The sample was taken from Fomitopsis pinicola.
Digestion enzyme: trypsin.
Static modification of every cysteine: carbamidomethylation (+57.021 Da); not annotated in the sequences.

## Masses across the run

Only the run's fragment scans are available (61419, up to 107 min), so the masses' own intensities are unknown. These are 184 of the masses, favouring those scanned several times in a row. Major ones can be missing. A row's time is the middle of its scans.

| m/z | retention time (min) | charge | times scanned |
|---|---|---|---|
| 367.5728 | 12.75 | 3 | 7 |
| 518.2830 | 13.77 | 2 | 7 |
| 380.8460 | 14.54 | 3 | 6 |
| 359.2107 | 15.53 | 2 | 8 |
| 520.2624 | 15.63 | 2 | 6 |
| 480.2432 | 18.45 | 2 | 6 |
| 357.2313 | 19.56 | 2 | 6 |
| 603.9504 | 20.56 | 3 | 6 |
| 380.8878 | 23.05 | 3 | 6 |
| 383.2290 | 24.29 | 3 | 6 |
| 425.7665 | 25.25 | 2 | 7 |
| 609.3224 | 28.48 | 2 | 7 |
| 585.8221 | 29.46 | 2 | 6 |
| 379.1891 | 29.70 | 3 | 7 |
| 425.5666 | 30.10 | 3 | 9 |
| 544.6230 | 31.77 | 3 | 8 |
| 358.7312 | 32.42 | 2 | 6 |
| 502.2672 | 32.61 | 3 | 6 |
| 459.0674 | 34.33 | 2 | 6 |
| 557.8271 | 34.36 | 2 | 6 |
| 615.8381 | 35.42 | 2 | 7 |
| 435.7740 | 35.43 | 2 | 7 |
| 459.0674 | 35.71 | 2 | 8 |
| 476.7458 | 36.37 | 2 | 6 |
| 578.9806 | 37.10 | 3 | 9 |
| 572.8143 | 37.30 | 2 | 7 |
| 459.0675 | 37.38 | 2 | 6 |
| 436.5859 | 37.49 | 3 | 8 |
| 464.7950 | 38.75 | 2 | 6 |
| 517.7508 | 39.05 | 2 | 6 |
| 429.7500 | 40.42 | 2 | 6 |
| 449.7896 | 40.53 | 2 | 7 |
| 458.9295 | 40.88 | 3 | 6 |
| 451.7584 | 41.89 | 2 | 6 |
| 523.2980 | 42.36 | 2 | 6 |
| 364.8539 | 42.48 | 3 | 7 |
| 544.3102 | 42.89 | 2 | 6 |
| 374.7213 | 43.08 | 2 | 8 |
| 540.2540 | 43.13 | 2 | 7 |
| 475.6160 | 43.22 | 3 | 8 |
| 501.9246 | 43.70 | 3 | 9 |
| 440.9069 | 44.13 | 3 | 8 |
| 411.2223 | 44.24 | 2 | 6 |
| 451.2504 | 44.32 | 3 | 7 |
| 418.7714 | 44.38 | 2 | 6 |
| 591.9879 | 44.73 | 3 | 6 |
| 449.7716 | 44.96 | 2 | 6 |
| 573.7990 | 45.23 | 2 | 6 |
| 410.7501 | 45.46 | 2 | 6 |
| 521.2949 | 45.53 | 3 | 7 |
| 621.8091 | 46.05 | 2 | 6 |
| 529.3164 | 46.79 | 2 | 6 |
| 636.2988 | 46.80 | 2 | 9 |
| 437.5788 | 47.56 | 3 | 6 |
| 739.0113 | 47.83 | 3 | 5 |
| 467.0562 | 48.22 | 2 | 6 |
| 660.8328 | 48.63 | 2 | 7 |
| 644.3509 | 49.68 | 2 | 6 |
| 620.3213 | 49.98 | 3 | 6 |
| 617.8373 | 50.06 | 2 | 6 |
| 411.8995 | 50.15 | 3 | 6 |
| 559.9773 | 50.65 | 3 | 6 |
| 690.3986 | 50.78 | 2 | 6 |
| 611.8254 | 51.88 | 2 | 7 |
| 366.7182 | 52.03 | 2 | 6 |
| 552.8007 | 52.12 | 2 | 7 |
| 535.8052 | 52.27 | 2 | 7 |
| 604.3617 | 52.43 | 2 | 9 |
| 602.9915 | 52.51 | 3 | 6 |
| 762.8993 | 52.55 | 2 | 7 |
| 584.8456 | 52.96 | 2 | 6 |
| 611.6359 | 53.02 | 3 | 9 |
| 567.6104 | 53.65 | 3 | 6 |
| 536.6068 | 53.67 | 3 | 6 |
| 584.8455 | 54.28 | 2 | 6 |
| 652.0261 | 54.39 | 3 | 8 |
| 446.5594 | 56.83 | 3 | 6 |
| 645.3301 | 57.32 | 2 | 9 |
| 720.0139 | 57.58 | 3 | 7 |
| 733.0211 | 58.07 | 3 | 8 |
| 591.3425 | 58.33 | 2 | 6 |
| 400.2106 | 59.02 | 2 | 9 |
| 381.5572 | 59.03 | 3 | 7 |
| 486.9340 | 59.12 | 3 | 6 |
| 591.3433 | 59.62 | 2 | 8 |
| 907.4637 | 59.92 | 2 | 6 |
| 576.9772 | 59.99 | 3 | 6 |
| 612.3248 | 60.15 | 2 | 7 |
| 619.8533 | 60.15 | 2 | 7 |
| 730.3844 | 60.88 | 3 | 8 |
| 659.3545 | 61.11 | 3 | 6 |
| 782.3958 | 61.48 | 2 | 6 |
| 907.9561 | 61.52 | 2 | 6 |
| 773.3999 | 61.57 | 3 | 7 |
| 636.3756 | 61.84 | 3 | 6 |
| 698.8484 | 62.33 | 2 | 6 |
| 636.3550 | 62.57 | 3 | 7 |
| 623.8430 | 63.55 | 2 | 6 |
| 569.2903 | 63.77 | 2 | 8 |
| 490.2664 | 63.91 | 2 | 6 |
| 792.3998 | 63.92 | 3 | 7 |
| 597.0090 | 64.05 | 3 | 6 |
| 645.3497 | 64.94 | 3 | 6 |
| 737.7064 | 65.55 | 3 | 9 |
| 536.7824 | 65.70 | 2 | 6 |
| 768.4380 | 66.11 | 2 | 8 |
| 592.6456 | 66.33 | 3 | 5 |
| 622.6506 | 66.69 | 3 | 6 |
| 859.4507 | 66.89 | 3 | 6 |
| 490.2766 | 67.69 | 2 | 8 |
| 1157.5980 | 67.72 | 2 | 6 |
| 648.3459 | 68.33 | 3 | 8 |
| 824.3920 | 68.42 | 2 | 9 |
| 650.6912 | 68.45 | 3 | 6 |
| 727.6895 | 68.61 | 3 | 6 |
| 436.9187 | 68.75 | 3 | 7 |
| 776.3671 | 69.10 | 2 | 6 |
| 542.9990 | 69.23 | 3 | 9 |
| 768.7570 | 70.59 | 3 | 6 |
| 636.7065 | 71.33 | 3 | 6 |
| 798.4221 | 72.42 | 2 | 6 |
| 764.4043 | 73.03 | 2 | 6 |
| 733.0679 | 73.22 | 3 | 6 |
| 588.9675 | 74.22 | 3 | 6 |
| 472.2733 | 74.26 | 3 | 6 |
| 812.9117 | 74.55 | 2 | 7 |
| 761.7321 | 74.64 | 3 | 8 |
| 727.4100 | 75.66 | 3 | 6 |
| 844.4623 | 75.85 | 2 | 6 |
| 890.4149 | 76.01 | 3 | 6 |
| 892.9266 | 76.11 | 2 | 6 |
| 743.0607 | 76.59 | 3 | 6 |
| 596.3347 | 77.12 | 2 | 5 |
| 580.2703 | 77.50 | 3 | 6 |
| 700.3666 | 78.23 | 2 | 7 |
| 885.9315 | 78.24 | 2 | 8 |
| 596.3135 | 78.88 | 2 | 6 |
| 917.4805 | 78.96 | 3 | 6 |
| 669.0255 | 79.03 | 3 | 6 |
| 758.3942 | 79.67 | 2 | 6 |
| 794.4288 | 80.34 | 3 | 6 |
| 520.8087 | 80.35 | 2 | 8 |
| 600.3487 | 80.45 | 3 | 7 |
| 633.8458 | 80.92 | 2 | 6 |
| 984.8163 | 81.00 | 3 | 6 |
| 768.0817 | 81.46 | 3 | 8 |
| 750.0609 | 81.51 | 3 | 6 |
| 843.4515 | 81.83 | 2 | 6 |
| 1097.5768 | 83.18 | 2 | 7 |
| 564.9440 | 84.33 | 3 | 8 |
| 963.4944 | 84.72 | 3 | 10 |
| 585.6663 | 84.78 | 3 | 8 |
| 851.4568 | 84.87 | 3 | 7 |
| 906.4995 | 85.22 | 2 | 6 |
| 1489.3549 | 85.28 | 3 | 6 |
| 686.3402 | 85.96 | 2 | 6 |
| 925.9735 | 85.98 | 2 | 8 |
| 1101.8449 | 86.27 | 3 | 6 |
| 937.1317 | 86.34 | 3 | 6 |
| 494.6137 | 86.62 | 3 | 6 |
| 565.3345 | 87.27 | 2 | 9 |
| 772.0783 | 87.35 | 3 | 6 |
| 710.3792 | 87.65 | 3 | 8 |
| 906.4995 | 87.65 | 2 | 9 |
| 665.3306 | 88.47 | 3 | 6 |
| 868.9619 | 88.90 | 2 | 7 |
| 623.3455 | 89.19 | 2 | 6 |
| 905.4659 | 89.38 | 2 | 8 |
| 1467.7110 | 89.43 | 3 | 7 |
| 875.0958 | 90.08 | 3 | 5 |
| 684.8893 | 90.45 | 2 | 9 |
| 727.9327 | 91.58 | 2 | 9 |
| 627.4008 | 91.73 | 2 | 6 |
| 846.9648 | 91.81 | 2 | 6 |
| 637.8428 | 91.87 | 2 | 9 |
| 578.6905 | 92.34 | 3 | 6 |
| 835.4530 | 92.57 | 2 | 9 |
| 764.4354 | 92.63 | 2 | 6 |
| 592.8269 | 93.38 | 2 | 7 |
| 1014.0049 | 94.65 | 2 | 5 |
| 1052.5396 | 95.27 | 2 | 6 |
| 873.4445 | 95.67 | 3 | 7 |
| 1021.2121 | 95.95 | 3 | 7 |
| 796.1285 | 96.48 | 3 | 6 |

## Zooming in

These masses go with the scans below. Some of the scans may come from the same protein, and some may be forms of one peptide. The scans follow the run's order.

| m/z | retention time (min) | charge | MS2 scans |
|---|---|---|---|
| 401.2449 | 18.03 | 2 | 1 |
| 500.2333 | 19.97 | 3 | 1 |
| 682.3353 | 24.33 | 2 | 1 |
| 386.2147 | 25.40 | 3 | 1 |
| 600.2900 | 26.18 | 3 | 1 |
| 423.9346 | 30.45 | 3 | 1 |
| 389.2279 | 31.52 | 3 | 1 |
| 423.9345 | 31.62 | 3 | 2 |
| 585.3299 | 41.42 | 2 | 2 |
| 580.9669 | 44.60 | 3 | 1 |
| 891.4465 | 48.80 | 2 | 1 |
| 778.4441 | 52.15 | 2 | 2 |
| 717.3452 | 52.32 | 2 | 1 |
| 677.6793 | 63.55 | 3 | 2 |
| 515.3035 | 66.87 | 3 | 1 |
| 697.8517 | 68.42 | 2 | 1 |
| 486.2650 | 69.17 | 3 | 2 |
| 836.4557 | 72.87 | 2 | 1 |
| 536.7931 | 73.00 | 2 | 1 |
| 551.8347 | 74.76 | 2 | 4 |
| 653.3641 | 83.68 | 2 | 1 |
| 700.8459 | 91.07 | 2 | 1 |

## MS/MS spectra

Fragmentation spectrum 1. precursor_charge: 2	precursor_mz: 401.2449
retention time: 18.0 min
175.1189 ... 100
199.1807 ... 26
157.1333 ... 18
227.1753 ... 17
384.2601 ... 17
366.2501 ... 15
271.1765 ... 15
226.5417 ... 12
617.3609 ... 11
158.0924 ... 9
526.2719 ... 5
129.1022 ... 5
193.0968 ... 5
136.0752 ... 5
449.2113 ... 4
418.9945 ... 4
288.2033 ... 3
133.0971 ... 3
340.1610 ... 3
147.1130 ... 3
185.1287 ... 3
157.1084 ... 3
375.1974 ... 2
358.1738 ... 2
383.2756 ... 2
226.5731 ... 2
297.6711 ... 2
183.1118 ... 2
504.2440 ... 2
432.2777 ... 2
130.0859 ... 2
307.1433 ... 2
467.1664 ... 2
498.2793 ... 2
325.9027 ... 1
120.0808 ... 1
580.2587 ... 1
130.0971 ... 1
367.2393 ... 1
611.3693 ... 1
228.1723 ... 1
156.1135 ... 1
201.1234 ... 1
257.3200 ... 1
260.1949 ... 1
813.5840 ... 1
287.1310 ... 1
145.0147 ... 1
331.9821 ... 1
What each peak is: none made
Best candidate: no confident match

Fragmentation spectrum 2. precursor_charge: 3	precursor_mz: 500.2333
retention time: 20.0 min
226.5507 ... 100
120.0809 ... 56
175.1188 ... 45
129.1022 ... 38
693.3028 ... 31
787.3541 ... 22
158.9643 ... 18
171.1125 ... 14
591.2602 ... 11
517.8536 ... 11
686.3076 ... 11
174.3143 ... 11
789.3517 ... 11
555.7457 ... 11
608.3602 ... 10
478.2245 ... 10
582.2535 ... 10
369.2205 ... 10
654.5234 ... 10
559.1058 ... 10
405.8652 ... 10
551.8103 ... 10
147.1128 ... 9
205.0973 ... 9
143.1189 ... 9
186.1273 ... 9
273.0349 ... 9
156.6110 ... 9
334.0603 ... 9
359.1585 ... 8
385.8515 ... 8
What each peak is: y1 +R (175.1188); y5 (686.3076); y6 +T (787.3541); y9^2 +GEH (555.7457); y10^2 +A (591.2602); y12^2 +GF (693.3028); b2 +LG (171.1125); y3-NH3^2 (205.0973); y10-H2O^2 (582.2535); a2 (143.1189); F immonium (120.0809)
Best candidate: LGFAGEHTEMNHR [firm]
Source protein: Amine oxidase (DAEQUDRAFT_770669, A0A165KNZ2, Daedalea quercina)

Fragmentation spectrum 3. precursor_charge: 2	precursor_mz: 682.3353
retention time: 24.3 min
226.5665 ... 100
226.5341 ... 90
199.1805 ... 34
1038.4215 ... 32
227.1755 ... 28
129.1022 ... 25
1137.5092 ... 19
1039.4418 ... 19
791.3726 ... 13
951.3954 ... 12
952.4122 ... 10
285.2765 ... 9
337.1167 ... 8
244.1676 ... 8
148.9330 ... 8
What each peak is: y7 (791.3726); y8 +C (951.3954); y9 +S (1038.4215); y10 +V (1137.5092); b2 +LL (227.1755); a2 (199.1805)
Best candidate: LLVSCSNDQTAR [good]
Source protein: Nuclear distribution protein PAC1 (PAC1, S8G1B5, Fomitopsis schrenkii)

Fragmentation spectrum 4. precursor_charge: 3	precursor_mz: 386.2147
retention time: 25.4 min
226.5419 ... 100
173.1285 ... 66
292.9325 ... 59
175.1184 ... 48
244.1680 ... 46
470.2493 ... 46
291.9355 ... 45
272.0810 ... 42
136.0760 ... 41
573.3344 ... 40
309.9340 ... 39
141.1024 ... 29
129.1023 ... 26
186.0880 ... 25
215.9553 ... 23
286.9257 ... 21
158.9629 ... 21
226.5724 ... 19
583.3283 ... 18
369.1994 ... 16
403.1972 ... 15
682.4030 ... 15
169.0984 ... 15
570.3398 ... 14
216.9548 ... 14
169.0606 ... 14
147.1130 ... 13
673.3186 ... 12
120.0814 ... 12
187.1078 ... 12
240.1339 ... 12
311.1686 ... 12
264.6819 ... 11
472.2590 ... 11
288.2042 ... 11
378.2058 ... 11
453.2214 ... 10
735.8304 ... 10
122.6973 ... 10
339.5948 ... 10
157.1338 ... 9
What each peak is: y1 +R (175.1184); y3 +GH (369.1994); y4 +T (470.2493); y5 +L (583.3283); y6 +V (682.4030); b2 +AP (169.0984); b3 +A (240.1339); b4 +A (311.1686); y4-NH3 (453.2214); a2 (141.1024); int(PAAY) (403.1972); Y immonium (136.0760)
Best candidate: APAAYVLTGHR isolated at M+1 [firm]
Source protein: Nuclear distribution protein PAC1 (PAC1, S8G1B5, Fomitopsis schrenkii)

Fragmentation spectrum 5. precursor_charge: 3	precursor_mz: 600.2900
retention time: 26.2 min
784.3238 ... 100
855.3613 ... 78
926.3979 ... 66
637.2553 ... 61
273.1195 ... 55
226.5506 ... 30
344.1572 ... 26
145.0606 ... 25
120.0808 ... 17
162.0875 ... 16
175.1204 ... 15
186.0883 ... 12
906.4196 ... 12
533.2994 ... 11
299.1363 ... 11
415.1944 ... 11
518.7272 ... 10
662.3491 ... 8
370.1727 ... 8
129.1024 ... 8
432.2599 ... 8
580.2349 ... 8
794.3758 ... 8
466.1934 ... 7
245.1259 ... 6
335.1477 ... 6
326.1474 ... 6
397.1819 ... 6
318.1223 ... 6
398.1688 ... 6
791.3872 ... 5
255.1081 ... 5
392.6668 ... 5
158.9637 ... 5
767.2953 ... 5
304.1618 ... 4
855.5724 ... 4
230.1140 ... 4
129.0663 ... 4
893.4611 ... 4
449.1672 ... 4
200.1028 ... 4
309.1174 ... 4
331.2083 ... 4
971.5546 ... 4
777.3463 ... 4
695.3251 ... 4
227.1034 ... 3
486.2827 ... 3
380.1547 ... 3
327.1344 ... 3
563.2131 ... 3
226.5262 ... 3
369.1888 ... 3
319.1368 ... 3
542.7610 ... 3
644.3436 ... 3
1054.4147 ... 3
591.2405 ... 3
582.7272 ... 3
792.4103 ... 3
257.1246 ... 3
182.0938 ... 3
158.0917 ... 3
What each peak is: y1 +R (175.1204); y3 +GV (331.2083); y4 +T (432.2599); y5 +T (533.2994); y6 +E (662.3491); y7 +E (791.3872); y8 +D (906.4196); b8 (794.3758); b9 +V (893.4611); y1-NH3 (158.0917); y6-H2O (644.3436); b8-NH3 (777.3463)
Best candidate: GNLEHSGVVDEETTGVR [good]
Source protein: Peptidase M20 dimerisation domain-containing protein (FOMPIDRAFT_1029237, S8EDK5, Fomitopsis schrenkii)
Looks chimeric with: SGQAAFGNMCR (2+), giving b2 (145.0606); b3 (273.1195); b4 (344.1572); b5 (415.1944); y3 (466.1934); y4 (580.2349); y5 (637.2553); y6 (784.3238); y7 (855.3613); y8 (926.3979)

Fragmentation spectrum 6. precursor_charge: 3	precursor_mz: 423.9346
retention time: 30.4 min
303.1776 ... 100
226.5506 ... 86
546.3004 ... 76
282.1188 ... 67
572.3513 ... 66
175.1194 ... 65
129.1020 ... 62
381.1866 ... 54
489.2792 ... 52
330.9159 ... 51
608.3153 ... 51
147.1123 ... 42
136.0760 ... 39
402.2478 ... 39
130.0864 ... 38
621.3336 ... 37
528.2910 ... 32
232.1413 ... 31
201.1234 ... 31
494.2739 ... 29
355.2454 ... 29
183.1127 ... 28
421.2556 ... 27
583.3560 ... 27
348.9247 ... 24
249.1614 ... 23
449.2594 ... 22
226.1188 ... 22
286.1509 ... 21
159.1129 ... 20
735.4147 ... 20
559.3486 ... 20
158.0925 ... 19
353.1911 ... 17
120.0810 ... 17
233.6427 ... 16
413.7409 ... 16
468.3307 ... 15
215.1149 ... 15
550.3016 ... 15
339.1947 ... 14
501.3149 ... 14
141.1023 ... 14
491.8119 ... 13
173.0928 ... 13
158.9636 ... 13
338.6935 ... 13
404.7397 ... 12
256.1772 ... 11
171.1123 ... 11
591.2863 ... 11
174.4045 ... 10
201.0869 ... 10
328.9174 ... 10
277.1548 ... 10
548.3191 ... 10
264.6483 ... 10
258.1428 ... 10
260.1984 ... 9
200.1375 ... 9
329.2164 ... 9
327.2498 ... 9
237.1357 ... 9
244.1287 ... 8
What each peak is: y1 +K (147.1123); y2 +L (260.1984); y5 +DAL (559.3486); b2 +RV (256.1772); b3 +V (355.2454); b4 +L (468.3307); b5 +D (583.3560); b7^2 +KD (413.7409); b8^2 +A (449.2594); y1-H2O (129.1020); y1-NH3 (130.0864); b2-NH3^2 (120.0810); b7-H2O^2 (404.7397); a3 (327.2498)
Best candidate: RVVLDKDALLK [firm]
Source protein: NAD-binding protein (FOMPIDRAFT_135765, S8E9E2, Fomitopsis schrenkii)
Looks chimeric with: SGHVINLGSVAGR (3+), giving y1 (175.1194); y2 (232.1413); b3 (282.1188); y3 (303.1776); b4 (381.1866); y4 (402.2478); y5 (489.2792); b5 (494.2739); y6 (546.3004); b6 (608.3153)

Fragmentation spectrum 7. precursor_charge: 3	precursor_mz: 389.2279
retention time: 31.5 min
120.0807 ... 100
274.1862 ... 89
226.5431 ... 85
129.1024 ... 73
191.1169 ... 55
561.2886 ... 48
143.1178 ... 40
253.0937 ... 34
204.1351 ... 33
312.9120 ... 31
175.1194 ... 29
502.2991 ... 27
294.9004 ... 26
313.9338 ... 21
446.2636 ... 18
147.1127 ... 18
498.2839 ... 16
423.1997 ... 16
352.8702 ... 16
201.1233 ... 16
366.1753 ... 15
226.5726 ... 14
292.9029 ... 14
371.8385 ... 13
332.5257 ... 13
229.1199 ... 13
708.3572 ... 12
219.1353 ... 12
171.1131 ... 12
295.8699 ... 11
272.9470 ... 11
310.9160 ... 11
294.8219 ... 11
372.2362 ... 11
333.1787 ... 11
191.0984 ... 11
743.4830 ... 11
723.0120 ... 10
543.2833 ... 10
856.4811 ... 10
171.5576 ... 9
What each peak is: y1 +R (175.1194); y2 +V (274.1862); y4 +LD (502.2991); y6 +LK (743.4830); y6^2 (372.2362); y8^2 +HD (498.2839); y8^3 (332.5257); b2 +GL (171.1131); b4 +HD (423.1997); a2 (143.1178); int(LHD) (366.1753)
Best candidate: GLHDLKLDVR [firm]
Source protein: NAD-binding protein (FOMPIDRAFT_135765, S8E9E2, Fomitopsis schrenkii)

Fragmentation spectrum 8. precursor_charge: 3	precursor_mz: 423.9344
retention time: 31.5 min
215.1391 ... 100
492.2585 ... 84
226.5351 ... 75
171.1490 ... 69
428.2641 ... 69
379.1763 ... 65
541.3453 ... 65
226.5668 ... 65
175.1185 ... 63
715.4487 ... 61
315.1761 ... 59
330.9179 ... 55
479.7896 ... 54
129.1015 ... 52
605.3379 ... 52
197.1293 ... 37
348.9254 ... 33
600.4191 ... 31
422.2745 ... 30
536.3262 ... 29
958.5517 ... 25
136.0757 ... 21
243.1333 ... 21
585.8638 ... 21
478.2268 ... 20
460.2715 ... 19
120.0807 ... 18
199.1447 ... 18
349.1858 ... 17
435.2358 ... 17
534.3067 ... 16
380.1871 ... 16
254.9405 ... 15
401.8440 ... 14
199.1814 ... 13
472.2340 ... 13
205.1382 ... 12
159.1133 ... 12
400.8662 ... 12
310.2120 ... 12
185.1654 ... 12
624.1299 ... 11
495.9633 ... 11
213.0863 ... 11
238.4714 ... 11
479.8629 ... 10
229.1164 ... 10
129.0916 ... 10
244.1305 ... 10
What each peak is: y1 +R (175.1185); y5 (600.4191); y6 +D (715.4487); y7^2 +K (422.2745); y8 +D (958.5517); y8^2 (479.7896); y9^2 +L (536.3262); y10^2 +V (585.8638); b2 +VV (199.1447); a2 (171.1490)
Best candidate: VVLDKDALLKR [firm]
Source protein: NAD-binding protein (FOMPIDRAFT_135765, S8E9E2, Fomitopsis schrenkii)

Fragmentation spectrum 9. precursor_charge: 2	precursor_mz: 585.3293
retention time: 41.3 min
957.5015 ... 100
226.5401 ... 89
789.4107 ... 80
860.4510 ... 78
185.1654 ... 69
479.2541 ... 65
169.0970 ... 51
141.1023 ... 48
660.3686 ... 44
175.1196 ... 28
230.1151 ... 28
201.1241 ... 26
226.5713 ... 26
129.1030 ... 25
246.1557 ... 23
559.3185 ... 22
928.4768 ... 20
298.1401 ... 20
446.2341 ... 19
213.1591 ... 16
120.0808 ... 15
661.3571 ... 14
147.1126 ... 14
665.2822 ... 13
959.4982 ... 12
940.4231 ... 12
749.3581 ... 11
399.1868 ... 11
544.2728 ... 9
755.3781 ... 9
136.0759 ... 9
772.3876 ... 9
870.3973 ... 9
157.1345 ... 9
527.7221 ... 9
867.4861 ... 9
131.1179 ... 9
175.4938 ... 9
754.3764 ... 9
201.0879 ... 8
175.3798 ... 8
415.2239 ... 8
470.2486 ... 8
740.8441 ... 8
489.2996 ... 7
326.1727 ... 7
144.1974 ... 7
What each peak is: y1 +R (175.1196); y2 +A (246.1557); y4 +AE (446.2341); y5 +L (559.3185); y6 +T (660.3686); y7 +E (789.4107); y8 +A (860.4510); y9 +P (957.5015); y9^2 (479.2541); b2 +IV (213.1591); y7-NH3 (772.3876); y9-H2O^2 (470.2486); a2 (185.1654); int(PA-CO) (141.1023); int(PA) (169.0970); int(AE) (201.0879); int(PAE) (298.1401); int(PAET) (399.1868)
Best candidate: IVPAETLAEAR [firm]
Source protein: Peptidase M20 dimerisation domain-containing protein (FOMPIDRAFT_1029237, S8EDK5, Fomitopsis schrenkii)

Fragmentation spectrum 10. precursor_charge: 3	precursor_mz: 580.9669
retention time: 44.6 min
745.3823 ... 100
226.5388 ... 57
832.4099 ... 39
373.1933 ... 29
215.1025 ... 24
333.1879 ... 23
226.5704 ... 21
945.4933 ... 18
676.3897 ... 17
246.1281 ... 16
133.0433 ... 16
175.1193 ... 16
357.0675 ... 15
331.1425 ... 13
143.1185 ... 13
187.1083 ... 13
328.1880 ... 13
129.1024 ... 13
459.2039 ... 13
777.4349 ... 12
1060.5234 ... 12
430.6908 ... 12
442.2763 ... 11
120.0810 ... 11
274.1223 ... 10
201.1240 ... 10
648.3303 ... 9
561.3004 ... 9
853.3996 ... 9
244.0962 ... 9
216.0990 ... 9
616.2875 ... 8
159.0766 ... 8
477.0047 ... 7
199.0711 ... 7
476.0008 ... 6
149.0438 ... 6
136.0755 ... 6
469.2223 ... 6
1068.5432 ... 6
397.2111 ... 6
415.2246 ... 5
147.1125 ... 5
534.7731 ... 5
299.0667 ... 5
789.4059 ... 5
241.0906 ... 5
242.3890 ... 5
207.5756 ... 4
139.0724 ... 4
What each peak is: y1 +R (175.1193); y4 +PVA (442.2763); y6 +PH (676.3897); y7 +T (777.4349); y10 +SGF (1068.5432); y10^2 (534.7731); b3 +AVC (331.1425); y11-H2O^2 (561.3004); a2 (143.1185); F immonium (120.0810); C(cam) immonium (133.0433)
Best candidate: AVCIASASGFTPHPVAR [good]
Source protein: Glycosyltransferase family 8 protein (FOMPIDRAFT_140739, S8FG31, Fomitopsis schrenkii)
Looks chimeric with: VDLSPSLDGTR (2+), giving b2 (215.1025); b3 (328.1880); y3 (333.1879); y6 (648.3303); y7 (745.3823); y8 (832.4099); y9 (945.4933); y10 (1060.5234)

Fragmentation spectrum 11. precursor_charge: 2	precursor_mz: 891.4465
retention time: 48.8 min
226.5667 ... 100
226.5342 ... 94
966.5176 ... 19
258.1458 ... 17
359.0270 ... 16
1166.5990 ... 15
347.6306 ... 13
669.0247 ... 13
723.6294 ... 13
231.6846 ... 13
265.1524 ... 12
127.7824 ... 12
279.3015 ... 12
What each peak is: y8 (966.5176); b3 +SAV (258.1458)
Best candidate: SAVNNMAQTSVYQLQK [tentative]
Source protein: NAD-binding protein (FOMPIDRAFT_95628, S8FH93, Fomitopsis schrenkii), if the peptide is right

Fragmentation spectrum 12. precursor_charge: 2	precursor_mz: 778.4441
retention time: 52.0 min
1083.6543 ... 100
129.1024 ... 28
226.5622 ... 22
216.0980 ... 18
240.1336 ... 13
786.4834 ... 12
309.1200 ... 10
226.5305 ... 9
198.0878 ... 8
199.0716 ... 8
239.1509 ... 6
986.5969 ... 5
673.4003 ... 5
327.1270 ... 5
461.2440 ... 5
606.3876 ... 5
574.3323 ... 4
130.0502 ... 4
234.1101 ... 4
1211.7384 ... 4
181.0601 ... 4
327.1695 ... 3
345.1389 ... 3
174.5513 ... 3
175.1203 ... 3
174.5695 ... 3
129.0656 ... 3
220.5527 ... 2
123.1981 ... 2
What each peak is: y1 +R (175.1203); y5 (461.2440); y6 +I (574.3323); y7 +V (673.4003); y8 +L (786.4834); y10 +TV (986.5969); y11 +P (1083.6543); y12 +K (1211.7384); y12^2 (606.3876); b1 +[Acetyl]-S (130.0502); b3 +SQ (345.1389); b2-H2O (199.0716); b3-H2O (327.1270); int(GA) (129.0656); int(SQ-H2O) (198.0878); int(SQ) (216.0980)
Best candidate: [Acetyl]-SSQKPTVLVIGATGR [firm]
Source protein: NAD-binding protein (FOMPIDRAFT_135765, S8E9E2, Fomitopsis schrenkii)

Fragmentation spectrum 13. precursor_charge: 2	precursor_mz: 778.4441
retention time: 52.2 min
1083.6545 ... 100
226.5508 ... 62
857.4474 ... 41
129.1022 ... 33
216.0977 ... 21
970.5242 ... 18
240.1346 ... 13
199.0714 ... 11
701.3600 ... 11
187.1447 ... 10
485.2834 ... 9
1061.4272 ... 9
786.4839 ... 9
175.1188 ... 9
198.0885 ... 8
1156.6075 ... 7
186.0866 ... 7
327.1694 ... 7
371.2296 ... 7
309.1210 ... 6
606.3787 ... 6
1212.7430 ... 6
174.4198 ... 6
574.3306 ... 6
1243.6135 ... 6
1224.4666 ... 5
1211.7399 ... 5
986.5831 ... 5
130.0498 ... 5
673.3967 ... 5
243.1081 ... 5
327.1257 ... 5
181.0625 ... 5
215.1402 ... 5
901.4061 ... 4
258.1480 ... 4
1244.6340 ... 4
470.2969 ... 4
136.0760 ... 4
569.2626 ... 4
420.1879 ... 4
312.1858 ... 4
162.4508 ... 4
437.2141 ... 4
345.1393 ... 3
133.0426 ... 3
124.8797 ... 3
Same precursor as scan 12 and at about the same time. Shared peaks include that scan's y1, y6, y7, y8, y10, y11, y12 and y12^2.
What each peak is: y1 +R (175.1188); y6 (574.3306); y7 +V (673.3967); y8 +L (786.4839); y10 +TV (986.5831); y11 +P (1083.6545); y12 +K (1211.7399); y12^2 (606.3787); b1 +[Acetyl]-S (130.0498); b3 +SQ (345.1393); y10-NH3^2 (485.2834); b2-H2O (199.0714); b3-H2O (327.1257); y12 13C (1212.7430)
Best candidate: [Acetyl]-SSQKPTVLVIGATGR [firm]
Source protein: NAD-binding protein (FOMPIDRAFT_135765, S8E9E2, Fomitopsis schrenkii)

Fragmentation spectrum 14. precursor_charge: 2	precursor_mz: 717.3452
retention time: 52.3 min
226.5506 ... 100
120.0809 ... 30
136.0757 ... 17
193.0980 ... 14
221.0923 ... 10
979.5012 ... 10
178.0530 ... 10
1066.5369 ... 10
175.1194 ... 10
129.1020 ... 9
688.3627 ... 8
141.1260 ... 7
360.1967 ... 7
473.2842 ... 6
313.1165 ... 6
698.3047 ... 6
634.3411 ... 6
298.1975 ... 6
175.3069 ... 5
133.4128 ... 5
What each peak is: y1 +R (175.1194); y3 +QG (360.1967); y4 +I (473.2842); y9 (979.5012); y10 +S (1066.5369); b2 +GY (221.0923); a2 (193.0980); F immonium (120.0809); Y immonium (136.0757)
Best candidate: GYFSGTYNAIQGR [firm]
Source protein: Oxysterol-binding protein (FOMPIDRAFT_1024777, S8DZT2, Fomitopsis schrenkii)

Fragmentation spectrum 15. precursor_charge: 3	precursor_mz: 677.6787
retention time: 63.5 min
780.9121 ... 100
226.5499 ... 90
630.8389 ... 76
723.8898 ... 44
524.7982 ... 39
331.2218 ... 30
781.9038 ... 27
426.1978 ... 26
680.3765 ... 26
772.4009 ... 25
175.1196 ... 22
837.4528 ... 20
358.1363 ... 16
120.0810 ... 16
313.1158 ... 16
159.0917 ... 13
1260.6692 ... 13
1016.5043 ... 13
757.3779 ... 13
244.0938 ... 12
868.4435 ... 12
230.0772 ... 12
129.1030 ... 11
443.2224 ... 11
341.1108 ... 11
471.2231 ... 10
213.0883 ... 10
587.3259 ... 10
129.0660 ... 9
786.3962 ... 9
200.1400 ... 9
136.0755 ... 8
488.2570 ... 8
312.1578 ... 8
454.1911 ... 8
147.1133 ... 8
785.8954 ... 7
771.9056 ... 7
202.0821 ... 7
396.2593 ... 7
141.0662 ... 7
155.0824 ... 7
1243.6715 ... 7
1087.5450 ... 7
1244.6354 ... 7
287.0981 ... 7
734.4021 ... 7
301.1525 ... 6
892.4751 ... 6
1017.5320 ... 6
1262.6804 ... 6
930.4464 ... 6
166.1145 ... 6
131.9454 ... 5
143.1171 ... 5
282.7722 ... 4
What each peak is: y1 +R (175.1196); y2 +R (331.2218); y2^2 (166.1145); y9^2 (524.7982); y11 +PD (1260.6692); y11^2 (630.8389); y12^2 +V (680.3765); y13^2 +S (723.8898); y14^2 +N (780.9121); y15^2 +I (837.4528); b2 +AG (129.0660); b3 +D (244.0938); b4 +N (358.1363); b5 +I (471.2231); y14-H2O^2 (771.9056); y14-NH3^2 (772.4009); b4-NH3 (341.1108); b5-NH3 (454.1911); a5 (443.2224); int(NS) (202.0821); int(PD) (213.0883); int(DN) (230.0772); int(GDN) (287.0981); int(NSV) (301.1525); int(VPD) (312.1578); F immonium (120.0810)
Best candidate: AGDNINSVPDVAVVSFDRR [firm]
Source protein: Peptidase M20 dimerisation domain-containing protein (FOMPIDRAFT_1029237, S8EDK5, Fomitopsis schrenkii)

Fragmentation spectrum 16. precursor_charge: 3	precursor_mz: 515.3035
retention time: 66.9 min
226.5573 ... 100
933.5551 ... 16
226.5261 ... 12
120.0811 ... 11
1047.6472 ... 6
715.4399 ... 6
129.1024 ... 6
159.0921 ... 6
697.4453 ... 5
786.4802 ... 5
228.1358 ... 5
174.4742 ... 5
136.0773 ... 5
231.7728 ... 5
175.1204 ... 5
What each peak is: y6 (715.4399); y7 +A (786.4802); y8 +F (933.5551); b3 +GGI (228.1358); y1-H2O (129.1024); y6-H2O (697.4453); F immonium (120.0811)
Best candidate: GGIAAQIFAVEAIRK [good]
Source protein: Peptidase M20 dimerisation domain-containing protein (FOMPIDRAFT_1029237, S8EDK5, Fomitopsis schrenkii)

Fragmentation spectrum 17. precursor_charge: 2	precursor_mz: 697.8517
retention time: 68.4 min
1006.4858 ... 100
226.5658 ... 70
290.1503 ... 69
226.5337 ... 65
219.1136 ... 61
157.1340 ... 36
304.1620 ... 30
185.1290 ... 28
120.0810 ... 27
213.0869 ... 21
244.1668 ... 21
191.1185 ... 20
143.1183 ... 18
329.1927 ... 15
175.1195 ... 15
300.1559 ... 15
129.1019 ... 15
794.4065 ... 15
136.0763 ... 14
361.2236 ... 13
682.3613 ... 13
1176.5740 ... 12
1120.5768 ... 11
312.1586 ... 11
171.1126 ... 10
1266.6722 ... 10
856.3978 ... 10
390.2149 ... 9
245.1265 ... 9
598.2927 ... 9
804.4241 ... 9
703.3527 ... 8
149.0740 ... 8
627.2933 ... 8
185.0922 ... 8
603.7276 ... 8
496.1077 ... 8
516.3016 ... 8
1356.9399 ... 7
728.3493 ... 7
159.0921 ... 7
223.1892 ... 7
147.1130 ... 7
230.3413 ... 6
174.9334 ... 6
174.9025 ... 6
What each peak is: y1 +R (175.1195); y2 +E (304.1620); y6 (794.4065); y8 +PD (1006.4858); b2 +FA (219.1136); b3 +A (290.1503); b7-H2O (682.3613); a2 (191.1185); int(AV-CO) (143.1183); int(AV) (171.1126); int(PD-CO) (185.0922); int(PD) (213.0869); int(VPD) (312.1586); F immonium (120.0810); Y immonium (136.0763)
Best candidate: FAAVPDVYLDER [firm]
Source protein: Glycosyltransferase family 8 protein (FOMPIDRAFT_140739, S8FG31, Fomitopsis schrenkii)

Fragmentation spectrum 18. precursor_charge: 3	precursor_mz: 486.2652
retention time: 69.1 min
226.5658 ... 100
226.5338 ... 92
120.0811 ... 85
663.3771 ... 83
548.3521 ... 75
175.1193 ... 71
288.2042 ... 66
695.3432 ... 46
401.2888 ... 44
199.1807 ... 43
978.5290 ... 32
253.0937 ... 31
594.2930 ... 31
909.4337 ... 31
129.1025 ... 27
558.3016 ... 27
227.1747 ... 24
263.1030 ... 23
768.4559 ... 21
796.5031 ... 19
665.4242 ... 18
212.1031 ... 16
What each peak is: y1 +R (175.1193); y2 +L (288.2042); y3 +I (401.2888); y4 +F (548.3521); y5 +D (663.3771); y8 +DTV (978.5290); y9^2 +H (558.3016); b2 +IL (227.1747); b5 +DHD (594.2930); b6 +T (695.3432); b8 +VD (909.4337); a2 (199.1807); int(DH) (253.0937); int(DF) (263.1030); F immonium (120.0811)
Best candidate: ILDHDTVDFILR [firm]
Source protein: CNNM transmembrane domain-containing protein (FOMPIDRAFT_1163886, S8E8J1, Fomitopsis schrenkii)

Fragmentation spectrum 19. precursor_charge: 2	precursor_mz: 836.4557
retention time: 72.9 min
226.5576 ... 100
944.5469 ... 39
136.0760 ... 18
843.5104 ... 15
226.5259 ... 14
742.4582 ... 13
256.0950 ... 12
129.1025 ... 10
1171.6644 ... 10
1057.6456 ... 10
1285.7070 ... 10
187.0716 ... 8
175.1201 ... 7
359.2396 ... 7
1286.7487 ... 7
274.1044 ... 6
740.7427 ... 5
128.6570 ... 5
What each peak is: y1 +R (175.1201); y3 +AI (359.2396); y7 (742.4582); y8 +T (843.5104); y9 +T (944.5469); y10 +L (1057.6456); y11 +N (1171.6644); y12 +N (1285.7070); b2 +DA (187.0716); b3 +S (274.1044); b3-H2O (256.0950)
Best candidate: DASLNNLTTAQIAAIR [firm]
Source protein: Peptidase M20 dimerisation domain-containing protein (FOMPIDRAFT_1029237, S8EDK5, Fomitopsis schrenkii)

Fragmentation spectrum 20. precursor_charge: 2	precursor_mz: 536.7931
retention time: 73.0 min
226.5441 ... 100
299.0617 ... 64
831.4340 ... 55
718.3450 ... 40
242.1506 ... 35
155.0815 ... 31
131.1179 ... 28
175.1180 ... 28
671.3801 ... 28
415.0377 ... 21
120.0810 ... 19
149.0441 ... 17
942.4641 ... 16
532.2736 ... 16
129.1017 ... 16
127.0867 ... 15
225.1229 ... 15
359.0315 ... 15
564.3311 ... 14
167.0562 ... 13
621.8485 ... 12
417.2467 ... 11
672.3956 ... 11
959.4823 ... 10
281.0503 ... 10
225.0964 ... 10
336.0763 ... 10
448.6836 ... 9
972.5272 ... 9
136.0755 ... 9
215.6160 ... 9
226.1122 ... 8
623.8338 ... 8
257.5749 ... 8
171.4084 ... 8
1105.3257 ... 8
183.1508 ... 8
What each peak is: y1 +R (175.1180); y3 +LE (417.2467); y4 +D (532.2736); y5 +W (718.3450); y6 +L (831.4340); y7 +Q (959.4823); b2 +LQ (242.1506); y7-NH3 (942.4641); b2-NH3 (225.1229)
Best candidate: LQLWDLER [firm]
Source protein: Glycosyltransferase family 8 protein (FOMPIDRAFT_140739, S8FG31, Fomitopsis schrenkii)

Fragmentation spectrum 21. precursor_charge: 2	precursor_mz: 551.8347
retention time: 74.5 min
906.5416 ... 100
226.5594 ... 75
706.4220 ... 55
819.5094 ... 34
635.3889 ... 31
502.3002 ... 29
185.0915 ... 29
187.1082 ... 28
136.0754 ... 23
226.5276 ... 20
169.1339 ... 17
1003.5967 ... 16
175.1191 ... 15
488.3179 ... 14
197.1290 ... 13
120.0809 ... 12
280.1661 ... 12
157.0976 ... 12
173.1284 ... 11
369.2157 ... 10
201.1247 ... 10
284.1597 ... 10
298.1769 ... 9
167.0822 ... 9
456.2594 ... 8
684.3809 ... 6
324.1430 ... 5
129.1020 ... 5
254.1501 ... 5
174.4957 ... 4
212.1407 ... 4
What each peak is: y1 +R (175.1191); y4 +TVL (488.3179); y5 +F (635.3889); y6 +A (706.4220); y7 +L (819.5094); y8 +S (906.5416); y9 +P (1003.5967); y9^2 (502.3002); b2 +VP (197.1290); b3 +S (284.1597); a2 (169.1339); int(PS-CO) (157.0976); int(PS-H2O) (167.0822); int(SL-CO) (173.1284); int(PS) (185.0915); int(SL) (201.1247); int(PSL-H2O) (280.1661); int(PSL) (298.1769); int(PSLA) (369.2157); F immonium (120.0809)
Best candidate: VPSLAFTVLR [firm]
Source protein: Peptidase M20 dimerisation domain-containing protein (FOMPIDRAFT_1029237, S8EDK5, Fomitopsis schrenkii)

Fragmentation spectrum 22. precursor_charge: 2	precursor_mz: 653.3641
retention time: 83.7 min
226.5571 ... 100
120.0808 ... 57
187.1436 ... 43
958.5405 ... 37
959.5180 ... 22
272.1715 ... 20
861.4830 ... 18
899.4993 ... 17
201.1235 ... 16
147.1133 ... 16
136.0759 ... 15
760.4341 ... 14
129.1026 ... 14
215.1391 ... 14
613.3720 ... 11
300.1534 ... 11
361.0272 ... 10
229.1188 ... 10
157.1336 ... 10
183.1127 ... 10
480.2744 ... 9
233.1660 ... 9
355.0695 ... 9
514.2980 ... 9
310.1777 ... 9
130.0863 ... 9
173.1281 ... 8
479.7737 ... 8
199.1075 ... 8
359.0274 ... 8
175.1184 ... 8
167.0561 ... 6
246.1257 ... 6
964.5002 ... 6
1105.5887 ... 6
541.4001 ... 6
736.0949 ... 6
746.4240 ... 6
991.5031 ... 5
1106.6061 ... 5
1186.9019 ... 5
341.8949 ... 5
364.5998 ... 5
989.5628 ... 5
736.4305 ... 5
What each peak is: y1 +R (175.1184); y2 +P (272.1715); y4 +LE (514.2980); y5 +V (613.3720); y6 +F (760.4341); y7 +T (861.4830); y8 +P (958.5405); y8^2 (479.7737); y9 +F (1105.5887); b2 +VT (201.1235); b2-H2O (183.1127); a2 (173.1281); F immonium (120.0808); y8^2 13C (480.2744)
Best candidate: VTFPTFVLEPR [firm]
Source protein: Oxysterol-binding protein (FOMPIDRAFT_1024777, S8DZT2, Fomitopsis schrenkii)

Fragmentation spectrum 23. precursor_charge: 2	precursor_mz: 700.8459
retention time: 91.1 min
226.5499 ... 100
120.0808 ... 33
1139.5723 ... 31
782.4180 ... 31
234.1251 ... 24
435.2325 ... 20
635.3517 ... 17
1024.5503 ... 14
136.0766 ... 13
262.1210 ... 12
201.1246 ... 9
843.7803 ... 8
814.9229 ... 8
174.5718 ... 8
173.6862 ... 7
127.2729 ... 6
What each peak is: y3 +PYR (435.2325); y5 +SL (635.3517); y6 +F (782.4180); y8 +EL (1024.5503); y9 +D (1139.5723); b2 +NF (262.1210); a2 (234.1251); int(SL) (201.1246); F immonium (120.0808); Y immonium (136.0766)
Best candidate: NFDELFSLPYR [firm]
Source protein: Glycosyltransferase family 8 protein (FOMPIDRAFT_140739, S8FG31, Fomitopsis schrenkii)

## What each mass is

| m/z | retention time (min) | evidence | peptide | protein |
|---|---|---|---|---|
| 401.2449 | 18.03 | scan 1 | unassigned | - |
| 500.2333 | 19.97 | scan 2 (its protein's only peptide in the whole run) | LGFAGEHTEMNHR | Amine oxidase (A0A165KNZ2) (rests on one peptide) |
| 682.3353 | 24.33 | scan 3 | LLVSCSNDQTAR | PAC1 |
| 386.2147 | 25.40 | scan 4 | APAAYVLTGHR isolated at M+1 | PAC1 |
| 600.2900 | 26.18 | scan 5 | GNLEHSGVVDEETTGVR | Peptidase M20 dimerisation domain-containing protein (S8EDK5) |
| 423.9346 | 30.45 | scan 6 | RVVLDKDALLK | NAD-binding protein (S8E9E2) |
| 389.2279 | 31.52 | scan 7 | GLHDLKLDVR | NAD-binding protein (S8E9E2) |
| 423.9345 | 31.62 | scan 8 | VVLDKDALLKR | NAD-binding protein (S8E9E2) |
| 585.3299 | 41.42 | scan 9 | IVPAETLAEAR | Peptidase M20 dimerisation domain-containing protein (S8EDK5) |
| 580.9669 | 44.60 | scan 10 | AVCIASASGFTPHPVAR | Glycosyltransferase family 8 protein (S8FG31) |
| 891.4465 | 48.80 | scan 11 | SAVNNMAQTSVYQLQK (uncertain) | NAD-binding protein (S8FH93), if the peptide is right |
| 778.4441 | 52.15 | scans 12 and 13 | [Acetyl]-SSQKPTVLVIGATGR | NAD-binding protein (S8E9E2) |
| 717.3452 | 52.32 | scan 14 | GYFSGTYNAIQGR | Oxysterol-binding protein (S8DZT2) |
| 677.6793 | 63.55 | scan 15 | AGDNINSVPDVAVVSFDRR | Peptidase M20 dimerisation domain-containing protein (S8EDK5) |
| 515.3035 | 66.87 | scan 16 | GGIAAQIFAVEAIRK | Peptidase M20 dimerisation domain-containing protein (S8EDK5) |
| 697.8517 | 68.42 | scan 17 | FAAVPDVYLDER | Glycosyltransferase family 8 protein (S8FG31) |
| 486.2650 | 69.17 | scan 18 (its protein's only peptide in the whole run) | ILDHDTVDFILR | CNNM transmembrane domain-containing protein (S8E8J1) (rests on one peptide) |
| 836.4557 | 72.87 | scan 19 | DASLNNLTTAQIAAIR | Peptidase M20 dimerisation domain-containing protein (S8EDK5) |
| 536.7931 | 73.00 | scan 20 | LQLWDLER | Glycosyltransferase family 8 protein (S8FG31) |
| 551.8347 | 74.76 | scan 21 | VPSLAFTVLR | Peptidase M20 dimerisation domain-containing protein (S8EDK5) |
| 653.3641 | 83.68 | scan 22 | VTFPTFVLEPR | Oxysterol-binding protein (S8DZT2) |
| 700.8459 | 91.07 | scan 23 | NFDELFSLPYR | Glycosyltransferase family 8 protein (S8FG31) |

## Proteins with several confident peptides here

- Scans 3 and 4: 2 peptides of Nuclear distribution protein PAC1 (PAC1, S8G1B5, Fomitopsis schrenkii). These scans cover residues 98-108 and 249-260 of its 433 residues.
- Scans 5, 9, 15, 16, 19 and 21: 6 peptides of Peptidase M20 dimerisation domain-containing protein (FOMPIDRAFT_1029237, S8EDK5, Fomitopsis schrenkii). These scans cover residues 6-21, 150-164, 171-187 and 283-322 of its 447 residues.
- Scans 6, 7, 8, 12 and 13: 4 peptides of NAD-binding protein (FOMPIDRAFT_135765, S8E9E2, Fomitopsis schrenkii). These scans cover residues 2-16, 122-131 and 241-252 of its 328 residues.
- Scans 10, 17, 20 and 23: 4 peptides of Glycosyltransferase family 8 protein (FOMPIDRAFT_140739, S8FG31, Fomitopsis schrenkii). These scans cover residues 129-145, 164-171 and 189-211 of its 359 residues.
- Scans 14 and 22: 2 peptides of Oxysterol-binding protein (FOMPIDRAFT_1024777, S8DZT2, Fomitopsis schrenkii). These scans cover residues 62-72 and 250-262 of its 406 residues.